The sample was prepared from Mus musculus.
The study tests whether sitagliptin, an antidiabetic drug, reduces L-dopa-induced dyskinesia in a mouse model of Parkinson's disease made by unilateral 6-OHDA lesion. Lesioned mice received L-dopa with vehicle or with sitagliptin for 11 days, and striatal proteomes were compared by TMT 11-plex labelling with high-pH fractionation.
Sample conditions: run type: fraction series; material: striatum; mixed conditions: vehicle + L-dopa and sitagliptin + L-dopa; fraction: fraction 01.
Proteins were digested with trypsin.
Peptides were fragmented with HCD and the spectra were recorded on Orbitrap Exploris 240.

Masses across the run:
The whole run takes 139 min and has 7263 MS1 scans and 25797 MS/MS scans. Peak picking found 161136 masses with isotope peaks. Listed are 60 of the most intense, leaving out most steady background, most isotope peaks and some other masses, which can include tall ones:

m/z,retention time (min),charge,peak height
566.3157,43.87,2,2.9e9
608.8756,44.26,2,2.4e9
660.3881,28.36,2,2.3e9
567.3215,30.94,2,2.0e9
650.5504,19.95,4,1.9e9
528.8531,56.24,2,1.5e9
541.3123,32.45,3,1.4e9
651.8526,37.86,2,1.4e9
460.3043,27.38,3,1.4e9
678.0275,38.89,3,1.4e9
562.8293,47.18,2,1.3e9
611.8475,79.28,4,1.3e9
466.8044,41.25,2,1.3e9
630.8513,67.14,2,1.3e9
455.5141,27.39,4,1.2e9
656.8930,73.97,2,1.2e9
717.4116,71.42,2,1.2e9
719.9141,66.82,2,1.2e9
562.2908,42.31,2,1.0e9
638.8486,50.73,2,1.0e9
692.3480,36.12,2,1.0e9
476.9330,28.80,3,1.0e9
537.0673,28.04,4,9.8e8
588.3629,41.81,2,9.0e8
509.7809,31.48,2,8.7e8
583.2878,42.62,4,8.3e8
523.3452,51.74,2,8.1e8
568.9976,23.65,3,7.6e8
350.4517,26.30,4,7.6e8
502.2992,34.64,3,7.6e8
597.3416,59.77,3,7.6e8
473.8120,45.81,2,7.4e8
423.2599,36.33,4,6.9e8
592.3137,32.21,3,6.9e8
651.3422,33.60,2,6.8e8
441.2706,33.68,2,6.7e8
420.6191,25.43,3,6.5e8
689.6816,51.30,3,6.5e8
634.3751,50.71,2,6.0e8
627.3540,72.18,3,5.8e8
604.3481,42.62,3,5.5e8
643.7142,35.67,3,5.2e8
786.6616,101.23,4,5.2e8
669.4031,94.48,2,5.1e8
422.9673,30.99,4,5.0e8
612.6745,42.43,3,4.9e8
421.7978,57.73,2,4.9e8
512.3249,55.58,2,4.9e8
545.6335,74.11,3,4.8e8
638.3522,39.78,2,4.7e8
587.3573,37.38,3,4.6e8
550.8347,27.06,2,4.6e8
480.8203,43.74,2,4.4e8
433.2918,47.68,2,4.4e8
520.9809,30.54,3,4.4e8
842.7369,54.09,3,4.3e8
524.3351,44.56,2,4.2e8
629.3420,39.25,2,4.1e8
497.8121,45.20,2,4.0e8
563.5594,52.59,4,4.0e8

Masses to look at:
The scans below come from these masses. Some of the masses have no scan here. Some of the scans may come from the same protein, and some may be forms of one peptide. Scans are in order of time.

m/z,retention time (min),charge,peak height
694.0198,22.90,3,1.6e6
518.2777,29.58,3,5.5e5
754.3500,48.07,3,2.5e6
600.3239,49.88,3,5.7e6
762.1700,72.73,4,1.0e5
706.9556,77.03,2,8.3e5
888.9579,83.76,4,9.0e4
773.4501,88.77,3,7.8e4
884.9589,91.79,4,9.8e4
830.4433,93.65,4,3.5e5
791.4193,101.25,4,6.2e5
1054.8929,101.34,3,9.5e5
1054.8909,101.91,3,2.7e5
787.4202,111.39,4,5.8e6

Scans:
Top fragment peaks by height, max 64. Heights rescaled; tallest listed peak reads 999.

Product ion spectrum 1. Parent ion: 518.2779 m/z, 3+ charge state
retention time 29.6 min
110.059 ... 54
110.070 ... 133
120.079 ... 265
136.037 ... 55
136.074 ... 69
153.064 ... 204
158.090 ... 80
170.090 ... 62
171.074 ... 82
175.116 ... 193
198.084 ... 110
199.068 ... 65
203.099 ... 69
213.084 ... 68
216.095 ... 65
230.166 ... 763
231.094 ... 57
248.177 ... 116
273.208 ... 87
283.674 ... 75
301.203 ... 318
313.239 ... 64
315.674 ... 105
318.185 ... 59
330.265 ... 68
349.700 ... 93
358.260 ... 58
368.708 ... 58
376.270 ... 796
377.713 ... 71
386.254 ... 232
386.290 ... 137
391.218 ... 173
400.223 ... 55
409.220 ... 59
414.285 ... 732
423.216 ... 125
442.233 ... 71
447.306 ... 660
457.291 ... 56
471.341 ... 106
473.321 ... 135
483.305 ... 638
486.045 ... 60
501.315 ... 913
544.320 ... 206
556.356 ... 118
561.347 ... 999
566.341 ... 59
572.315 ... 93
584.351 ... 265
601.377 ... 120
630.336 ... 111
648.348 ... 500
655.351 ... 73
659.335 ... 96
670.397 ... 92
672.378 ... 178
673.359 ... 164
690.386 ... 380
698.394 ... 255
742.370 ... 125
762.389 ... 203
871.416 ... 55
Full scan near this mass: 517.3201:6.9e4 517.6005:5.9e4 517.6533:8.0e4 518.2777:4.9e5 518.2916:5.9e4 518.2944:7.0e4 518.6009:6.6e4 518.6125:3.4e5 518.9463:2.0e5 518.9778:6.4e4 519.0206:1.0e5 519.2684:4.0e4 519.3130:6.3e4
Fragment matches: [(198.084, "int NT-H2O"), (203.099, "int TE-CO"), (213.084, "int TE-H2O"), (216.095, "int NT"), (230.166, "cleaved tag"), (231.094, "int TE"), (273.208, "a1"), (301.203, "b1"), (358.260, "y1-H2O"), (376.270, "y1"), (386.290, "a2"), (414.285, "b2"), (447.306, "y2"), (473.321, "a3"), (483.305, "b3-H2O"), (501.315, "b3"), (544.320, "y3-NH3"), (561.347, "y3"), (584.351, "b4-CH4SO"), (630.336, "b4-H2O"), (648.348, "b4"), (672.378, "y4-H2O"), (673.359, "y4-NH3"), (690.386, "y4"), (698.394, "b5-CH4SO"), (762.389, "b5")]
Interpretation: (+229.16)-ALSM(+15.99)NTENAK(+229.16) - 99%

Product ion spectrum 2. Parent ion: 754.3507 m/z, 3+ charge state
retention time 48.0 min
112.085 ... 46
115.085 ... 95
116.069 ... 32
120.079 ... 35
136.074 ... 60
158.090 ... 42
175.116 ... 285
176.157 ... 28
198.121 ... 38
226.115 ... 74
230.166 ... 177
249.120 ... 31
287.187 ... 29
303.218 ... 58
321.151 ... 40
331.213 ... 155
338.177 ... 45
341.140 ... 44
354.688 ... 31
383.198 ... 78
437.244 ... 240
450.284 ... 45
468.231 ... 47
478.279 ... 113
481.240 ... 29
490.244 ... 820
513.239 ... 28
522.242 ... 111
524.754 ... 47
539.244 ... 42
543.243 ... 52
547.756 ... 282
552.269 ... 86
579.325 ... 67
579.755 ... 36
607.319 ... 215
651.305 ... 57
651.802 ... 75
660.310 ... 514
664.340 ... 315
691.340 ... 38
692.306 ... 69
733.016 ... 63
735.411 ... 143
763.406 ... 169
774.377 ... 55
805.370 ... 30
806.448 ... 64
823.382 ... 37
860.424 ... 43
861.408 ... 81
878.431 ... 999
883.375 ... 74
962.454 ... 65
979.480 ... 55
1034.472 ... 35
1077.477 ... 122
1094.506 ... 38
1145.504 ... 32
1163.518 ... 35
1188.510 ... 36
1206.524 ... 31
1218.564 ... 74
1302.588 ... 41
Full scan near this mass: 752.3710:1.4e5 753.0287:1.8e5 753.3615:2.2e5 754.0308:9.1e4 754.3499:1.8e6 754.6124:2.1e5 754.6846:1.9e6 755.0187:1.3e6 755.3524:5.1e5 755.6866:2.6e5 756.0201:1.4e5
Fragment matches: [(112.085, "imm. R-NH3"), (120.079, "imm. F"), (136.074, "imm. Y"), (158.090, "y1-NH3"), (175.116, "y1"), (198.121, "int PQ-CO"), (226.115, "int PQ"), (230.166, "cleaved tag"), (303.218, "a1"), (321.151, "y2-NH3"), (331.213, "b1"), (338.177, "y2"), (341.140, "int DPQ"), (354.688, "y5^2"), (437.244, "y3"), (450.284, "a2"), (478.279, "b2"), (490.244, "y8-CH4SO^2"), (513.239, "y8-H2O^2"), (522.242, "y8^2"), (547.756, "y9-CH4SO^2"), (552.269, "y4"), (579.325, "a3"), (579.755, "y9^2"), (607.319, "b3"), (660.310, "y11-CH4SO^2"), (664.340, "b4"), (691.340, "y5-NH3"), (692.306, "y11^2"), (733.016, "parent-CH4SO^3"), (735.411, "a5"), (763.406, "b5"), (860.424, "b6-H2O"), (878.431, "b6"), (883.375, "y15-H2O^2"), (979.480, "y8-CH4SO"), (1094.506, "y9-CH4SO"), (1218.564, "b9"), (1302.588, "b10-NH3")]
Interpretation: (+229.16)-TFEGVDPQN(+0.98)TSM(+15.99)RDVYR - 98%

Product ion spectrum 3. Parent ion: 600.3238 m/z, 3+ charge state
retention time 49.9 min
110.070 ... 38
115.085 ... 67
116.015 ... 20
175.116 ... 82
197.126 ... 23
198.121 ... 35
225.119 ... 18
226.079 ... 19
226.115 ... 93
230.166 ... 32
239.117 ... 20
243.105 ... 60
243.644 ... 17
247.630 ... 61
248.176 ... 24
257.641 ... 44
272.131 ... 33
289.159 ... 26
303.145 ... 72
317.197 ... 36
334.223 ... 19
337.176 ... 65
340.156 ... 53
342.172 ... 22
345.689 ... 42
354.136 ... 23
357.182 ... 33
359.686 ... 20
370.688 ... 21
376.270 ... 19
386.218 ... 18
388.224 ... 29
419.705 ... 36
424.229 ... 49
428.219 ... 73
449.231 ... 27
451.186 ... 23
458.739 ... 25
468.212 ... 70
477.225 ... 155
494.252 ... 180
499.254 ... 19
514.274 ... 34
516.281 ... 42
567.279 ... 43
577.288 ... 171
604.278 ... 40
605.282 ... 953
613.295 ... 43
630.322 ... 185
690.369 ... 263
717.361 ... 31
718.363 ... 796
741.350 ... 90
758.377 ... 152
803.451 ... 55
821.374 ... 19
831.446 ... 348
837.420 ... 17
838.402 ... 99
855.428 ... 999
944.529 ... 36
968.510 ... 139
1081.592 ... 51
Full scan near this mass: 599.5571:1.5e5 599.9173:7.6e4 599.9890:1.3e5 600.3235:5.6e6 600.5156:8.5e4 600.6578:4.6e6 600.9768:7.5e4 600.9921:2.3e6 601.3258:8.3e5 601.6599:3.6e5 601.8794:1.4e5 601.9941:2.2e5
Fragment matches: [(175.116, "y1"), (198.121, "int PQ-CO"), (226.115, "int PQ"), (230.166, "cleaved tag"), (243.105, "int QN"), (272.131, "y2-NH3"), (289.159, "y2"), (317.197, "b1"), (340.156, "int PQN"), (342.172, "int NQV"), (388.224, "y3"), (419.705, "y7-NH3^2"), (428.219, "y7^2"), (449.231, "a2"), (468.212, "int PQNQ"), (477.225, "b2"), (499.254, "y4-NH3"), (516.281, "y4"), (567.279, "int PQNQV"), (577.288, "a3"), (605.282, "b3"), (613.295, "y5-NH3"), (630.322, "y5"), (690.369, "a4"), (718.363, "b4"), (741.350, "y6-NH3"), (758.377, "y6"), (803.451, "a5"), (831.446, "b5"), (838.402, "y7-NH3"), (855.428, "y7"), (944.529, "b6"), (968.510, "y8"), (1081.592, "y9")]
Interpretation: (+229.16)-SC(+57.02)QIIIPQNQVNR - 99%

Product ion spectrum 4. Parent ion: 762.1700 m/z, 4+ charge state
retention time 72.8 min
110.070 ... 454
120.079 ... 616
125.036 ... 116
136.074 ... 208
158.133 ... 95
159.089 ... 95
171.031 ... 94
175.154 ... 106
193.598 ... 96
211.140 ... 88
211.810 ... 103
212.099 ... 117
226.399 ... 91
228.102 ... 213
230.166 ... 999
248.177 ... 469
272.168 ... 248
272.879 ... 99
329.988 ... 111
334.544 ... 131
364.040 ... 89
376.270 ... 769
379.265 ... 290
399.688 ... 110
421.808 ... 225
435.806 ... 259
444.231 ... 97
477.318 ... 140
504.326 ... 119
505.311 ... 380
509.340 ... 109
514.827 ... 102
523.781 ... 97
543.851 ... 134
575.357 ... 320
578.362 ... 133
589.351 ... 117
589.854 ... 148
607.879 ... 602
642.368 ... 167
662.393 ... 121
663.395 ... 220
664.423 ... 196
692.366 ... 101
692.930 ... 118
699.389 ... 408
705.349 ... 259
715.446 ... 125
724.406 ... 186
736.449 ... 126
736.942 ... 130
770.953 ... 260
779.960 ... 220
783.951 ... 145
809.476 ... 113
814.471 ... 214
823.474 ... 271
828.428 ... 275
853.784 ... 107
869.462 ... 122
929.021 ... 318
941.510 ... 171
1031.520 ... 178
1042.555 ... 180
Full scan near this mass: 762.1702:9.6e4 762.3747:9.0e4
Fragment matches: [(110.070, "imm. H"), (120.079, "imm. F"), (159.089, "imm. W"), (212.099, "int PN"), (230.166, "cleaved tag"), (376.270, "y1"), (505.311, "y2"), (543.851, "b5^2"), (607.879, "b6^2"), (642.368, "y3"), (664.423, "b7^2"), (692.930, "b8^2"), (699.389, "y4"), (736.449, "b9^2"), (770.953, "b10-H2O^2"), (779.960, "b10^2"), (814.471, "b11-H2O^2"), (823.474, "b11^2"), (828.428, "y5"), (929.021, "b13^2"), (941.510, "y6"), (1042.555, "y7")]
Interpretation: (+229.16)-TIK(+229.16)VWQLGSSSPNFTLEGHEK(+229.16) - 99%

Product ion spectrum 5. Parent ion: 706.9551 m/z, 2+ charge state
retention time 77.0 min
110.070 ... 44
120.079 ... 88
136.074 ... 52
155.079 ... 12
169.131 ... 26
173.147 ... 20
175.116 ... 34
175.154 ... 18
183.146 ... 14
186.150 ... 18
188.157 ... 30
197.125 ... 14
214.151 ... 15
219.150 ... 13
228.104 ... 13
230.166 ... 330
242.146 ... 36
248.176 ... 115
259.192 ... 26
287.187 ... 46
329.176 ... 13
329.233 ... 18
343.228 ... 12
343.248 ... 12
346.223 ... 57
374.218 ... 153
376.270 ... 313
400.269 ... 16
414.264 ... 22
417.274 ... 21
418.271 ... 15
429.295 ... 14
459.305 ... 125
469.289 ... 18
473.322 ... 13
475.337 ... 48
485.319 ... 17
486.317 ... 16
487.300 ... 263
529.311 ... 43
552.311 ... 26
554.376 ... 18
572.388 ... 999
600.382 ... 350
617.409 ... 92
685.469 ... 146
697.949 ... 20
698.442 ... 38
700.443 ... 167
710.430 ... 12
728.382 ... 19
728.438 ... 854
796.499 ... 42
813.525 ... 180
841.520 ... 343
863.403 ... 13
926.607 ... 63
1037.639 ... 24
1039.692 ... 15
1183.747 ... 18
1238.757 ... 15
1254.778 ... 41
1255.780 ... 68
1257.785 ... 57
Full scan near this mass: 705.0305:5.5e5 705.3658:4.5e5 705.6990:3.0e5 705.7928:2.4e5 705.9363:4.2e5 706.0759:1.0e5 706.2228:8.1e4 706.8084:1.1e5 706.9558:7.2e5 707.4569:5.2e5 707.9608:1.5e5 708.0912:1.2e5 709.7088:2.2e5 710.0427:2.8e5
Fragment matches: [(169.131, "int PV-CO"), (197.125, "int PV"), (214.151, "int LQ-CO"), (230.166, "cleaved tag"), (242.146, "int LQ"), (259.192, "a1"), (287.187, "b1"), (346.223, "a2"), (374.218, "b2"), (376.270, "y1"), (459.305, "a3"), (469.289, "b3-H2O"), (475.337, "y2"), (487.300, "b3"), (554.376, "y3-H2O"), (572.388, "y3"), (600.382, "b4"), (685.469, "y4"), (697.949, "parent-H2O^2"), (698.442, "parent-NH3^2"), (700.443, "a5"), (710.430, "b5-H2O"), (728.438, "b5"), (796.499, "y5-NH3"), (813.525, "y5"), (841.520, "b6"), (926.607, "y6"), (1037.639, "b8"), (1039.692, "y7")]
Interpretation: (+229.16)-GSLLQIPVK(+229.16) - 99%

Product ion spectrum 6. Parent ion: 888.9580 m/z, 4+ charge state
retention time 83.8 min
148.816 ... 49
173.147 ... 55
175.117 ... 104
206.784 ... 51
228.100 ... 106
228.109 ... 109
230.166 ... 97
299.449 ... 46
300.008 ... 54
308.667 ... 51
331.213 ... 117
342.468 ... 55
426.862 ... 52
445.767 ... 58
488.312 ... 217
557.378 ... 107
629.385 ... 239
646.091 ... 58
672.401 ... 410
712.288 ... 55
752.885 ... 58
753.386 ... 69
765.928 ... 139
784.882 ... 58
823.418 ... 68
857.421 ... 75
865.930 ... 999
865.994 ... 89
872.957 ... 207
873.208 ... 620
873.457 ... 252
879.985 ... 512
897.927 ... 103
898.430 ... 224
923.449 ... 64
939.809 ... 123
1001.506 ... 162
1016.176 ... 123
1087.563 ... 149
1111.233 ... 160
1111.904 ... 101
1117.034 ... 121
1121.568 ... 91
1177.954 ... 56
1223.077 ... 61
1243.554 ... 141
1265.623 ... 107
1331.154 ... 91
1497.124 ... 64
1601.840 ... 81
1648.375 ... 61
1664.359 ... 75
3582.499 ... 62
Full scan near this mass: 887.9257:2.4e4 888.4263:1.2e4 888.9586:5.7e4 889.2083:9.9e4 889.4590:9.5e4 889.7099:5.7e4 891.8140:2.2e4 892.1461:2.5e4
Fragment matches: [(175.117, "y1"), (230.166, "cleaved tag"), (331.213, "b1"), (488.312, "y4"), (557.378, "b3"), (629.385, "b7^2"), (672.401, "b4"), (752.885, "y14-CH4SO^2"), (753.386, "y14-CH4SO^2 iso1"), (765.928, "b10^2"), (784.882, "y14^2"), (823.418, "y7"), (865.930, "y16-CH4SO^2"), (872.957, "parent-CH4SO^4"), (873.208, "parent-CH4SO^4 iso1"), (873.457, "parent-CH4SO^4 iso2"), (879.985, "b12^2"), (897.927, "y16^2"), (1121.568, "y10"), (1265.623, "y12")]
Interpretation: (+229.16)-TILN(+0.98)K(+229.16)IDSGELDPERM(+15.99)GSGIQYGDISLR - 90%

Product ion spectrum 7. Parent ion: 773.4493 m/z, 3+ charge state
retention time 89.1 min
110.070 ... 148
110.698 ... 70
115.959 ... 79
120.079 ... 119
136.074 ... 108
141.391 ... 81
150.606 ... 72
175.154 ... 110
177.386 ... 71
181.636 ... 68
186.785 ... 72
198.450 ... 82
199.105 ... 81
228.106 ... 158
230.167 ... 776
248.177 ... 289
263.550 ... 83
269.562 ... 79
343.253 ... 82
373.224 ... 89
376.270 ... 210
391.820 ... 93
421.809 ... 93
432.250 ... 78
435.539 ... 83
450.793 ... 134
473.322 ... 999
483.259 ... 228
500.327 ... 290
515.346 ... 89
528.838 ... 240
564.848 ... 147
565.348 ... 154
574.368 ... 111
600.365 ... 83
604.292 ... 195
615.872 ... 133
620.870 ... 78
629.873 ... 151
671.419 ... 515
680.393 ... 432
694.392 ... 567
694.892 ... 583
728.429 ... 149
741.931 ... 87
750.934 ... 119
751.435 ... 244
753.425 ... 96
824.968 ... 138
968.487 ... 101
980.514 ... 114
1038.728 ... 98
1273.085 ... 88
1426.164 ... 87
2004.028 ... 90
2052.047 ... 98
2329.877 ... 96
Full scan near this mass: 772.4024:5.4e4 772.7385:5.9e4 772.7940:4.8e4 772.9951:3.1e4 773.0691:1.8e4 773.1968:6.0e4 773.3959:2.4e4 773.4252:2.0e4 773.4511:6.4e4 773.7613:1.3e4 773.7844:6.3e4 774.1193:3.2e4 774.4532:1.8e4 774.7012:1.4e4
Fragment matches: [(120.079, "imm. F"), (230.167, "cleaved tag"), (343.253, "b1"), (376.270, "y1"), (473.322, "y2"), (500.327, "b5^2"), (528.838, "b6^2"), (574.368, "y3"), (620.870, "b7-H2O^2"), (629.873, "b7^2"), (671.419, "y4"), (694.392, "b8^2"), (694.892, "b8^2 iso1"), (741.931, "b9-H2O^2"), (750.934, "b9^2")]
Interpretation: (+229.16)-IGK(+229.16)LEGW(+15.99)ELFPTPK(+229.16) - 90%

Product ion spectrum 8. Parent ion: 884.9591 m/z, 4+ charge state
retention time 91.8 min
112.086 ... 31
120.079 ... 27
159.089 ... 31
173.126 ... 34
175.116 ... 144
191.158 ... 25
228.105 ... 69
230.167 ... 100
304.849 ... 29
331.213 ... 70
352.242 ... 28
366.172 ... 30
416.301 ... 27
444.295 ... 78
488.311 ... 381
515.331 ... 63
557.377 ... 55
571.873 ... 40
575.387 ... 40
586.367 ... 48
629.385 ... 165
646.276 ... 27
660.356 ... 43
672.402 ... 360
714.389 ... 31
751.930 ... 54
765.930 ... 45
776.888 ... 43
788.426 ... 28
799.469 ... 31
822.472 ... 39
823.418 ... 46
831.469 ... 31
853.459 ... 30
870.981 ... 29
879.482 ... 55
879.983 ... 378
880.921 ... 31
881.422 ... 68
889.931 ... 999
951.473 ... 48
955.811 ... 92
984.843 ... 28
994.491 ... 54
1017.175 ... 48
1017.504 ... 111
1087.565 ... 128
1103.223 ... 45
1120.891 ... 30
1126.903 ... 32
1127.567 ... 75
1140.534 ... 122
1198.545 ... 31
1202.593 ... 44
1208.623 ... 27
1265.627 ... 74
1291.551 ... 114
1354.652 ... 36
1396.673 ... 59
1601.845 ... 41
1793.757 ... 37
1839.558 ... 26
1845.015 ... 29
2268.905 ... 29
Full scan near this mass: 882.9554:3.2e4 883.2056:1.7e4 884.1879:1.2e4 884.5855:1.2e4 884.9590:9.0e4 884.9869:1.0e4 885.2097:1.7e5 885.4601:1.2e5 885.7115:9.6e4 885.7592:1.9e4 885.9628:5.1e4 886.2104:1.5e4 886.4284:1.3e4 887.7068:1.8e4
Relative to scan 6, this peptide measures about 16.00 Da lighter. Shared peaks include scan 6's b4, b7^2, b10^2, b12^2, y1, y4, y7 and y12. Moved by the same mass, divided by the ion's charge: scan 6's y14^2 to 776.888, y16^2 to 889.931.
Fragment matches: [(112.086, "imm. R-NH3"), (175.116, "y1"), (230.167, "cleaved tag"), (331.213, "b1"), (416.301, "a2"), (444.295, "b2"), (488.311, "y4"), (515.331, "b5^2"), (557.377, "b3"), (571.873, "b6^2"), (586.367, "int LN(+0.98)K(+229.16)"), (629.385, "b7^2"), (660.356, "y6"), (672.402, "b4"), (714.389, "b15^3"), (765.930, "b10^2"), (776.888, "y14^2"), (822.472, "b11^2"), (823.418, "y7"), (870.981, "b12-H2O^2"), (879.983, "b12^2"), (880.921, "y16-H2O^2"), (881.422, "y16-NH3^2"), (889.931, "y16^2"), (951.473, "y8"), (955.811, "y24^3"), (1017.175, "b24^3"), (1017.504, "b24^3 iso1"), (1140.534, "y21^2"), (1265.627, "y12"), (1396.673, "y13")]
Interpretation: (+229.16)-TILN(+0.98)K(+229.16)IDSGELDPERMGSGIQYGDISLR - 99%

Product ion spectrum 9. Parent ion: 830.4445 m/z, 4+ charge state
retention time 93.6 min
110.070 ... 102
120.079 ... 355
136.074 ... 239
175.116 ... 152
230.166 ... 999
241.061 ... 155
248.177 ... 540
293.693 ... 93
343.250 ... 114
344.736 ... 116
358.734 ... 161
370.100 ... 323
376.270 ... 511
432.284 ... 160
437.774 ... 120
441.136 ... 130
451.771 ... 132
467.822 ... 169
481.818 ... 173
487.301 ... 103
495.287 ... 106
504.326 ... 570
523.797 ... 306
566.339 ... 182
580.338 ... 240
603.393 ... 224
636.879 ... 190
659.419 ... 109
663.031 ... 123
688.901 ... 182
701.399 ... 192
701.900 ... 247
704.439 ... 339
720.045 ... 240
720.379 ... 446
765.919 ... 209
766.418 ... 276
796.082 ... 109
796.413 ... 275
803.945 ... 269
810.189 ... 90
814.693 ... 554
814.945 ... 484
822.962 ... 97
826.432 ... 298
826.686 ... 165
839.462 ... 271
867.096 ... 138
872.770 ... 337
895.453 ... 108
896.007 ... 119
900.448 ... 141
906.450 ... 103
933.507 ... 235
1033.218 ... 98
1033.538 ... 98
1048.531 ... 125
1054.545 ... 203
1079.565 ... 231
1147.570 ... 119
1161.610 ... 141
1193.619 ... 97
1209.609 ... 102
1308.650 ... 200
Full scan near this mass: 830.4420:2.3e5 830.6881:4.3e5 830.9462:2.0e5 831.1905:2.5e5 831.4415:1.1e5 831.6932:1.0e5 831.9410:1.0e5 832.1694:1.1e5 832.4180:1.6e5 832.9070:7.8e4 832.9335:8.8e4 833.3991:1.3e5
Fragment matches: [(120.079, "imm. F"), (136.074, "imm. Y"), (175.116, "y1"), (230.166, "cleaved tag"), (343.250, "b1"), (432.284, "b3^2"), (481.818, "b4^2"), (688.901, "b8^2"), (803.945, "b10^2"), (839.462, "b11^2"), (896.007, "b12^2"), (1079.565, "y7-CH4SO")]
Interpretation: (+229.16)-IYK(+229.16)VPSTETEALASNLM(+15.99)GMFEK(+229.16)R - 50%; else (+229.16)-IYK(+229.16)VPSTETEALASNLMGM(+15.99)FEK(+229.16)R - 40%
Looks chimeric with: (+229.16)-K(+229.16)EWSGLLEELARNGDIDNDTVQK(+229.16), charge 4, m/z 830.20; its peaks: y1 376.270, y2 504.326, y3 603.393, y4 704.439, y6 933.507, y7 1048.531, y8 1161.610

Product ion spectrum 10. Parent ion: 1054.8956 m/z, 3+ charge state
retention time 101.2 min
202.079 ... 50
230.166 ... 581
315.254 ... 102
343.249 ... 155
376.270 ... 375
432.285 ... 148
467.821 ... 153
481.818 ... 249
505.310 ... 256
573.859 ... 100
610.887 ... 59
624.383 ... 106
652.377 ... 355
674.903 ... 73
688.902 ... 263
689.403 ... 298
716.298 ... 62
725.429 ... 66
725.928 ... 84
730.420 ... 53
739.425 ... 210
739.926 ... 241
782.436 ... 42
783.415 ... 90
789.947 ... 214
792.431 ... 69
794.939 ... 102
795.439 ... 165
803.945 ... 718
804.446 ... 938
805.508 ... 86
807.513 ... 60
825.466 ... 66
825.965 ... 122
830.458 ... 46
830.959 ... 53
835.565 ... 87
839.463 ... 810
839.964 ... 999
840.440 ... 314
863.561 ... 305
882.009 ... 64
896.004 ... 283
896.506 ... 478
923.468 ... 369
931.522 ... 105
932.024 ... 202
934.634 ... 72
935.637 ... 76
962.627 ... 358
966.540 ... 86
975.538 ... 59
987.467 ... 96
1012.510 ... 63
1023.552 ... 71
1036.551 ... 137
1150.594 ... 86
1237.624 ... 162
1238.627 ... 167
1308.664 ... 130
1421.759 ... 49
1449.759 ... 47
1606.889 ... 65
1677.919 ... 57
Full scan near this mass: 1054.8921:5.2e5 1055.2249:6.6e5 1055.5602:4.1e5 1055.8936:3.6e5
Fragment matches: [(202.079, "int SN"), (230.166, "cleaved tag"), (315.254, "a1"), (343.249, "b1"), (376.270, "y1"), (432.285, "b3^2"), (481.818, "b4^2"), (505.310, "y2"), (573.859, "b6^2"), (624.383, "b7^2"), (652.377, "y3"), (688.902, "b8^2"), (689.403, "b8^2 iso1"), (730.420, "b9-H2O^2"), (739.425, "b9^2"), (739.926, "b9^2 iso1"), (783.415, "y4"), (794.939, "b10-H2O^2"), (795.439, "b10-NH3^2"), (803.945, "b10^2"), (804.446, "b10^2 iso1"), (830.458, "b11-H2O^2"), (830.959, "b11-H2O^2 iso1"), (835.565, "a3"), (839.463, "b11^2"), (839.964, "b11^2 iso1"), (840.440, "y5"), (863.561, "b3"), (896.004, "b12^2"), (896.506, "b12^2 iso1"), (923.468, "y6-CH4SO"), (931.522, "b13^2"), (932.024, "b13^2 iso1"), (934.634, "a4"), (935.637, "a4 iso1"), (962.627, "b4"), (987.467, "y6"), (1023.552, "b15-NH3^2"), (1036.551, "y7-CH4SO"), (1150.594, "y8-CH4SO"), (1237.624, "y9-CH4SO"), (1238.627, "y9-CH4SO iso1"), (1308.664, "y10-CH4SO"), (1606.889, "b10"), (1677.919, "b11")]
Interpretation: (+229.16)-IYK(+229.16)VPSTETEALASNLM(+15.99)GMFEK(+229.16) - 99%

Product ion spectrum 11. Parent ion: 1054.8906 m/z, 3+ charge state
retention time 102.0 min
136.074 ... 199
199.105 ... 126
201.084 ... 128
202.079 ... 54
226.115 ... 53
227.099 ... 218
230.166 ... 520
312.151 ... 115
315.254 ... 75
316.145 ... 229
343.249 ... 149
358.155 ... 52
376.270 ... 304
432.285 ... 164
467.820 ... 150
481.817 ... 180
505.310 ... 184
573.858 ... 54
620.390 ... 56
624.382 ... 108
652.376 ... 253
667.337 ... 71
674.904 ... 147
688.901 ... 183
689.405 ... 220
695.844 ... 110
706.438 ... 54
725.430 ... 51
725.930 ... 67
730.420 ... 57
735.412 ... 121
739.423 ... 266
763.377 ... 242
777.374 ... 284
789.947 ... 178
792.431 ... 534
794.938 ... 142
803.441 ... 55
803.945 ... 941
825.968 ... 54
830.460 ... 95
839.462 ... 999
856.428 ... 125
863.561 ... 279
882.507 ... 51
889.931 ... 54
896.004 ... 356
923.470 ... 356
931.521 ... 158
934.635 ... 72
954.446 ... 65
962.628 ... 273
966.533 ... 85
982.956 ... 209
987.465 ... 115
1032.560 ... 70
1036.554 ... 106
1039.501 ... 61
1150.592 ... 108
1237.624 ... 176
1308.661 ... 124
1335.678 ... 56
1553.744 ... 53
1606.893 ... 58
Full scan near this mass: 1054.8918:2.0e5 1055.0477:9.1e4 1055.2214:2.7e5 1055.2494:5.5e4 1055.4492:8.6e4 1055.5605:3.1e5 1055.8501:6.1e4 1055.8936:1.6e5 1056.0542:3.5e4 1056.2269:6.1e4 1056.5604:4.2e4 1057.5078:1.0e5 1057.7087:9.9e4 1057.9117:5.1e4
The same precursor as scan 10. A modification may sit on another residue here, which would move the fragments between the two sites. Recurring here: scan 10's b10^2, b11^2, b12^2, b13^2, y1, y2, y3 and y6.
Fragment matches: [(136.074, "imm. Y"), (201.084, "int EA"), (202.079, "int SN"), (230.166, "cleaved tag"), (315.254, "a1"), (343.249, "b1"), (376.270, "y1"), (432.285, "b3^2"), (481.817, "b4^2"), (505.310, "y2"), (573.858, "b6^2"), (620.390, "int YK(+229.16)V"), (624.382, "b7^2"), (652.376, "y3"), (688.901, "b8^2"), (689.405, "b8^2 iso1"), (730.420, "b9-H2O^2"), (735.412, "y4-CH4SO"), (739.423, "b9^2"), (792.431, "y5-CH4SO"), (794.938, "b10-H2O^2"), (803.945, "b10^2"), (830.460, "b11-H2O^2"), (839.462, "b11^2"), (856.428, "y5"), (863.561, "b3"), (896.004, "b12^2"), (923.470, "y6-CH4SO"), (931.521, "b13^2"), (934.635, "a4"), (962.628, "b4"), (966.533, "b14-NH3^2"), (987.465, "y6"), (1036.554, "y7-CH4SO"), (1150.592, "y8-CH4SO"), (1237.624, "y9-CH4SO"), (1308.661, "y10-CH4SO"), (1606.893, "b10")]
Interpretation: (+229.16)-IYK(+229.16)VPSTETEALASNLMGM(+15.99)FEK(+229.16) - 95%

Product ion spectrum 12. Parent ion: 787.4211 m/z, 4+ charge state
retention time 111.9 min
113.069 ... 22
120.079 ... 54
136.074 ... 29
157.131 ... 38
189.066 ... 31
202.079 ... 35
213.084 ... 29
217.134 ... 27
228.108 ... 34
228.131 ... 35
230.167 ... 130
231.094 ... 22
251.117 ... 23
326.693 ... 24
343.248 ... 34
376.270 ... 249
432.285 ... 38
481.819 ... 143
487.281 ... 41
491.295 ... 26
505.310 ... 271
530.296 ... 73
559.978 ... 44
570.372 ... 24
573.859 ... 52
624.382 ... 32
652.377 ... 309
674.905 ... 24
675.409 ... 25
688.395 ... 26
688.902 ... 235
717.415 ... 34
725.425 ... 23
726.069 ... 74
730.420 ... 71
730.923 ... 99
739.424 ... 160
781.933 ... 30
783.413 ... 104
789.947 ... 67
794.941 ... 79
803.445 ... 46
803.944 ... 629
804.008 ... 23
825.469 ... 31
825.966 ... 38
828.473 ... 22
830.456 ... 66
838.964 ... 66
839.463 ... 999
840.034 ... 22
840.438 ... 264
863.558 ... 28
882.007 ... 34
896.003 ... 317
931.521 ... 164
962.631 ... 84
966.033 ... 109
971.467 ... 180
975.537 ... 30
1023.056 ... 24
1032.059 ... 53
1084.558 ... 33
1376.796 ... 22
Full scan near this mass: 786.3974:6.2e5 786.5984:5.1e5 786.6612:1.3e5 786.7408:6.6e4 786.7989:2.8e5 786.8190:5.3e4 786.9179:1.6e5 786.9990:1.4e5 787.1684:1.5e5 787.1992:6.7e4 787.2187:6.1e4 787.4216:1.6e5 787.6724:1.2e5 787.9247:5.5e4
Relative to scan 11, the neutral mass is about 15.99 Da lighter. Recurring here: that scan's b9^2, b10^2, b11^2, b12^2, b13^2, y1, y2 and y3. Shifted by that mass: scan 11's y5 to 840.438, y6 to 971.467.
Fragment matches: [(120.079, "imm. F"), (136.074, "imm. Y"), (189.066, "int MG"), (202.079, "int SN"), (213.084, "int TE-H2O"), (228.131, "int NL"), (230.167, "cleaved tag"), (231.094, "int TE"), (326.693, "y3^2"), (343.248, "b1"), (376.270, "y1"), (432.285, "b3^2"), (481.819, "b4^2"), (505.310, "y2"), (573.859, "b6^2"), (624.382, "b7^2"), (652.377, "y3"), (688.902, "b8^2"), (730.420, "b9-H2O^2"), (730.923, "b9-H2O^2 iso1"), (739.424, "b9^2"), (783.413, "y4"), (794.941, "b10-H2O^2"), (803.944, "b10^2"), (830.456, "b11-H2O^2"), (839.463, "b11^2"), (840.438, "y5"), (863.558, "b3"), (896.003, "b12^2"), (931.521, "b13^2"), (962.631, "b4"), (966.033, "b14-H2O^2"), (971.467, "y6"), (1023.056, "b15-H2O^2"), (1032.059, "b15^2"), (1084.558, "y7"), (1376.796, "b8")]
Interpretation: (+229.16)-IYK(+229.16)VPSTETEALASNLMGMFEK(+229.16) - 99%

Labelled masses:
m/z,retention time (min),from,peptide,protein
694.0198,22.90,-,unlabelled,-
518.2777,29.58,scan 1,(+229.16)-ALSM(+15.99)NTENAK(+229.16),Slc4a7
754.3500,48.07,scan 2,(+229.16)-TFEGVDPQN(+0.98)TSM(+15.99)RDVYR,Gdi1
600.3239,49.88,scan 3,(+229.16)-SC(+57.02)QIIIPQNQVNR,Gdi1 (or a close relative)
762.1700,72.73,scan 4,(+229.16)-TIK(+229.16)VWQLGSSSPNFTLEGHEK(+229.16),Copb2
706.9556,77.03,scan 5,(+229.16)-GSLLQIPVK(+229.16),Slc4a7
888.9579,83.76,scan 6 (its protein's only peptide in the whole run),(+229.16)-TILN(+0.98)K(+229.16)IDSGELDPERM(+15.99)GSGIQYGDISLR,Rab4b (rests on one peptide)
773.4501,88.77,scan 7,(+229.16)-IGK(+229.16)LEGW(+15.99)ELFPTPK(+229.16),Ndufa11
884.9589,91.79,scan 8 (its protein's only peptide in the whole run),(+229.16)-TILN(+0.98)K(+229.16)IDSGELDPERMGSGIQYGDISLR,Rab4b (rests on one peptide)
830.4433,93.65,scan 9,(+229.16)-IYK(+229.16)VPSTETEALASNLM(+15.99)GMFEK(+229.16)R (site uncertain),Gdi1
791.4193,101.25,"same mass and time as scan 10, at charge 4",(+229.16)-IYK(+229.16)VPSTETEALASNLM(+15.99)GMFEK(+229.16),Gdi1
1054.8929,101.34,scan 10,(+229.16)-IYK(+229.16)VPSTETEALASNLM(+15.99)GMFEK(+229.16),Gdi1
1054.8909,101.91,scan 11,(+229.16)-IYK(+229.16)VPSTETEALASNLMGM(+15.99)FEK(+229.16),Gdi1
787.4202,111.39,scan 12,(+229.16)-IYK(+229.16)VPSTETEALASNLMGMFEK(+229.16),Gdi1

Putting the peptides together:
- Scans 1 and 5: 2 peptides of Sodium bicarbonate cotransporter 3 (Slc4a7, Q8BTY2). These scans cover residues 959-967 and 992-1001 of its 1034 residues.
- Scans 2, 3, 9, 10, 11 and 12: 4 peptides of Rab GDP dissociation inhibitor alpha (Gdi1, P50396). These scans cover residues 116-138, 157-173 and 316-328 of its 447 residues. 1 of the peptides could also come from a close relative.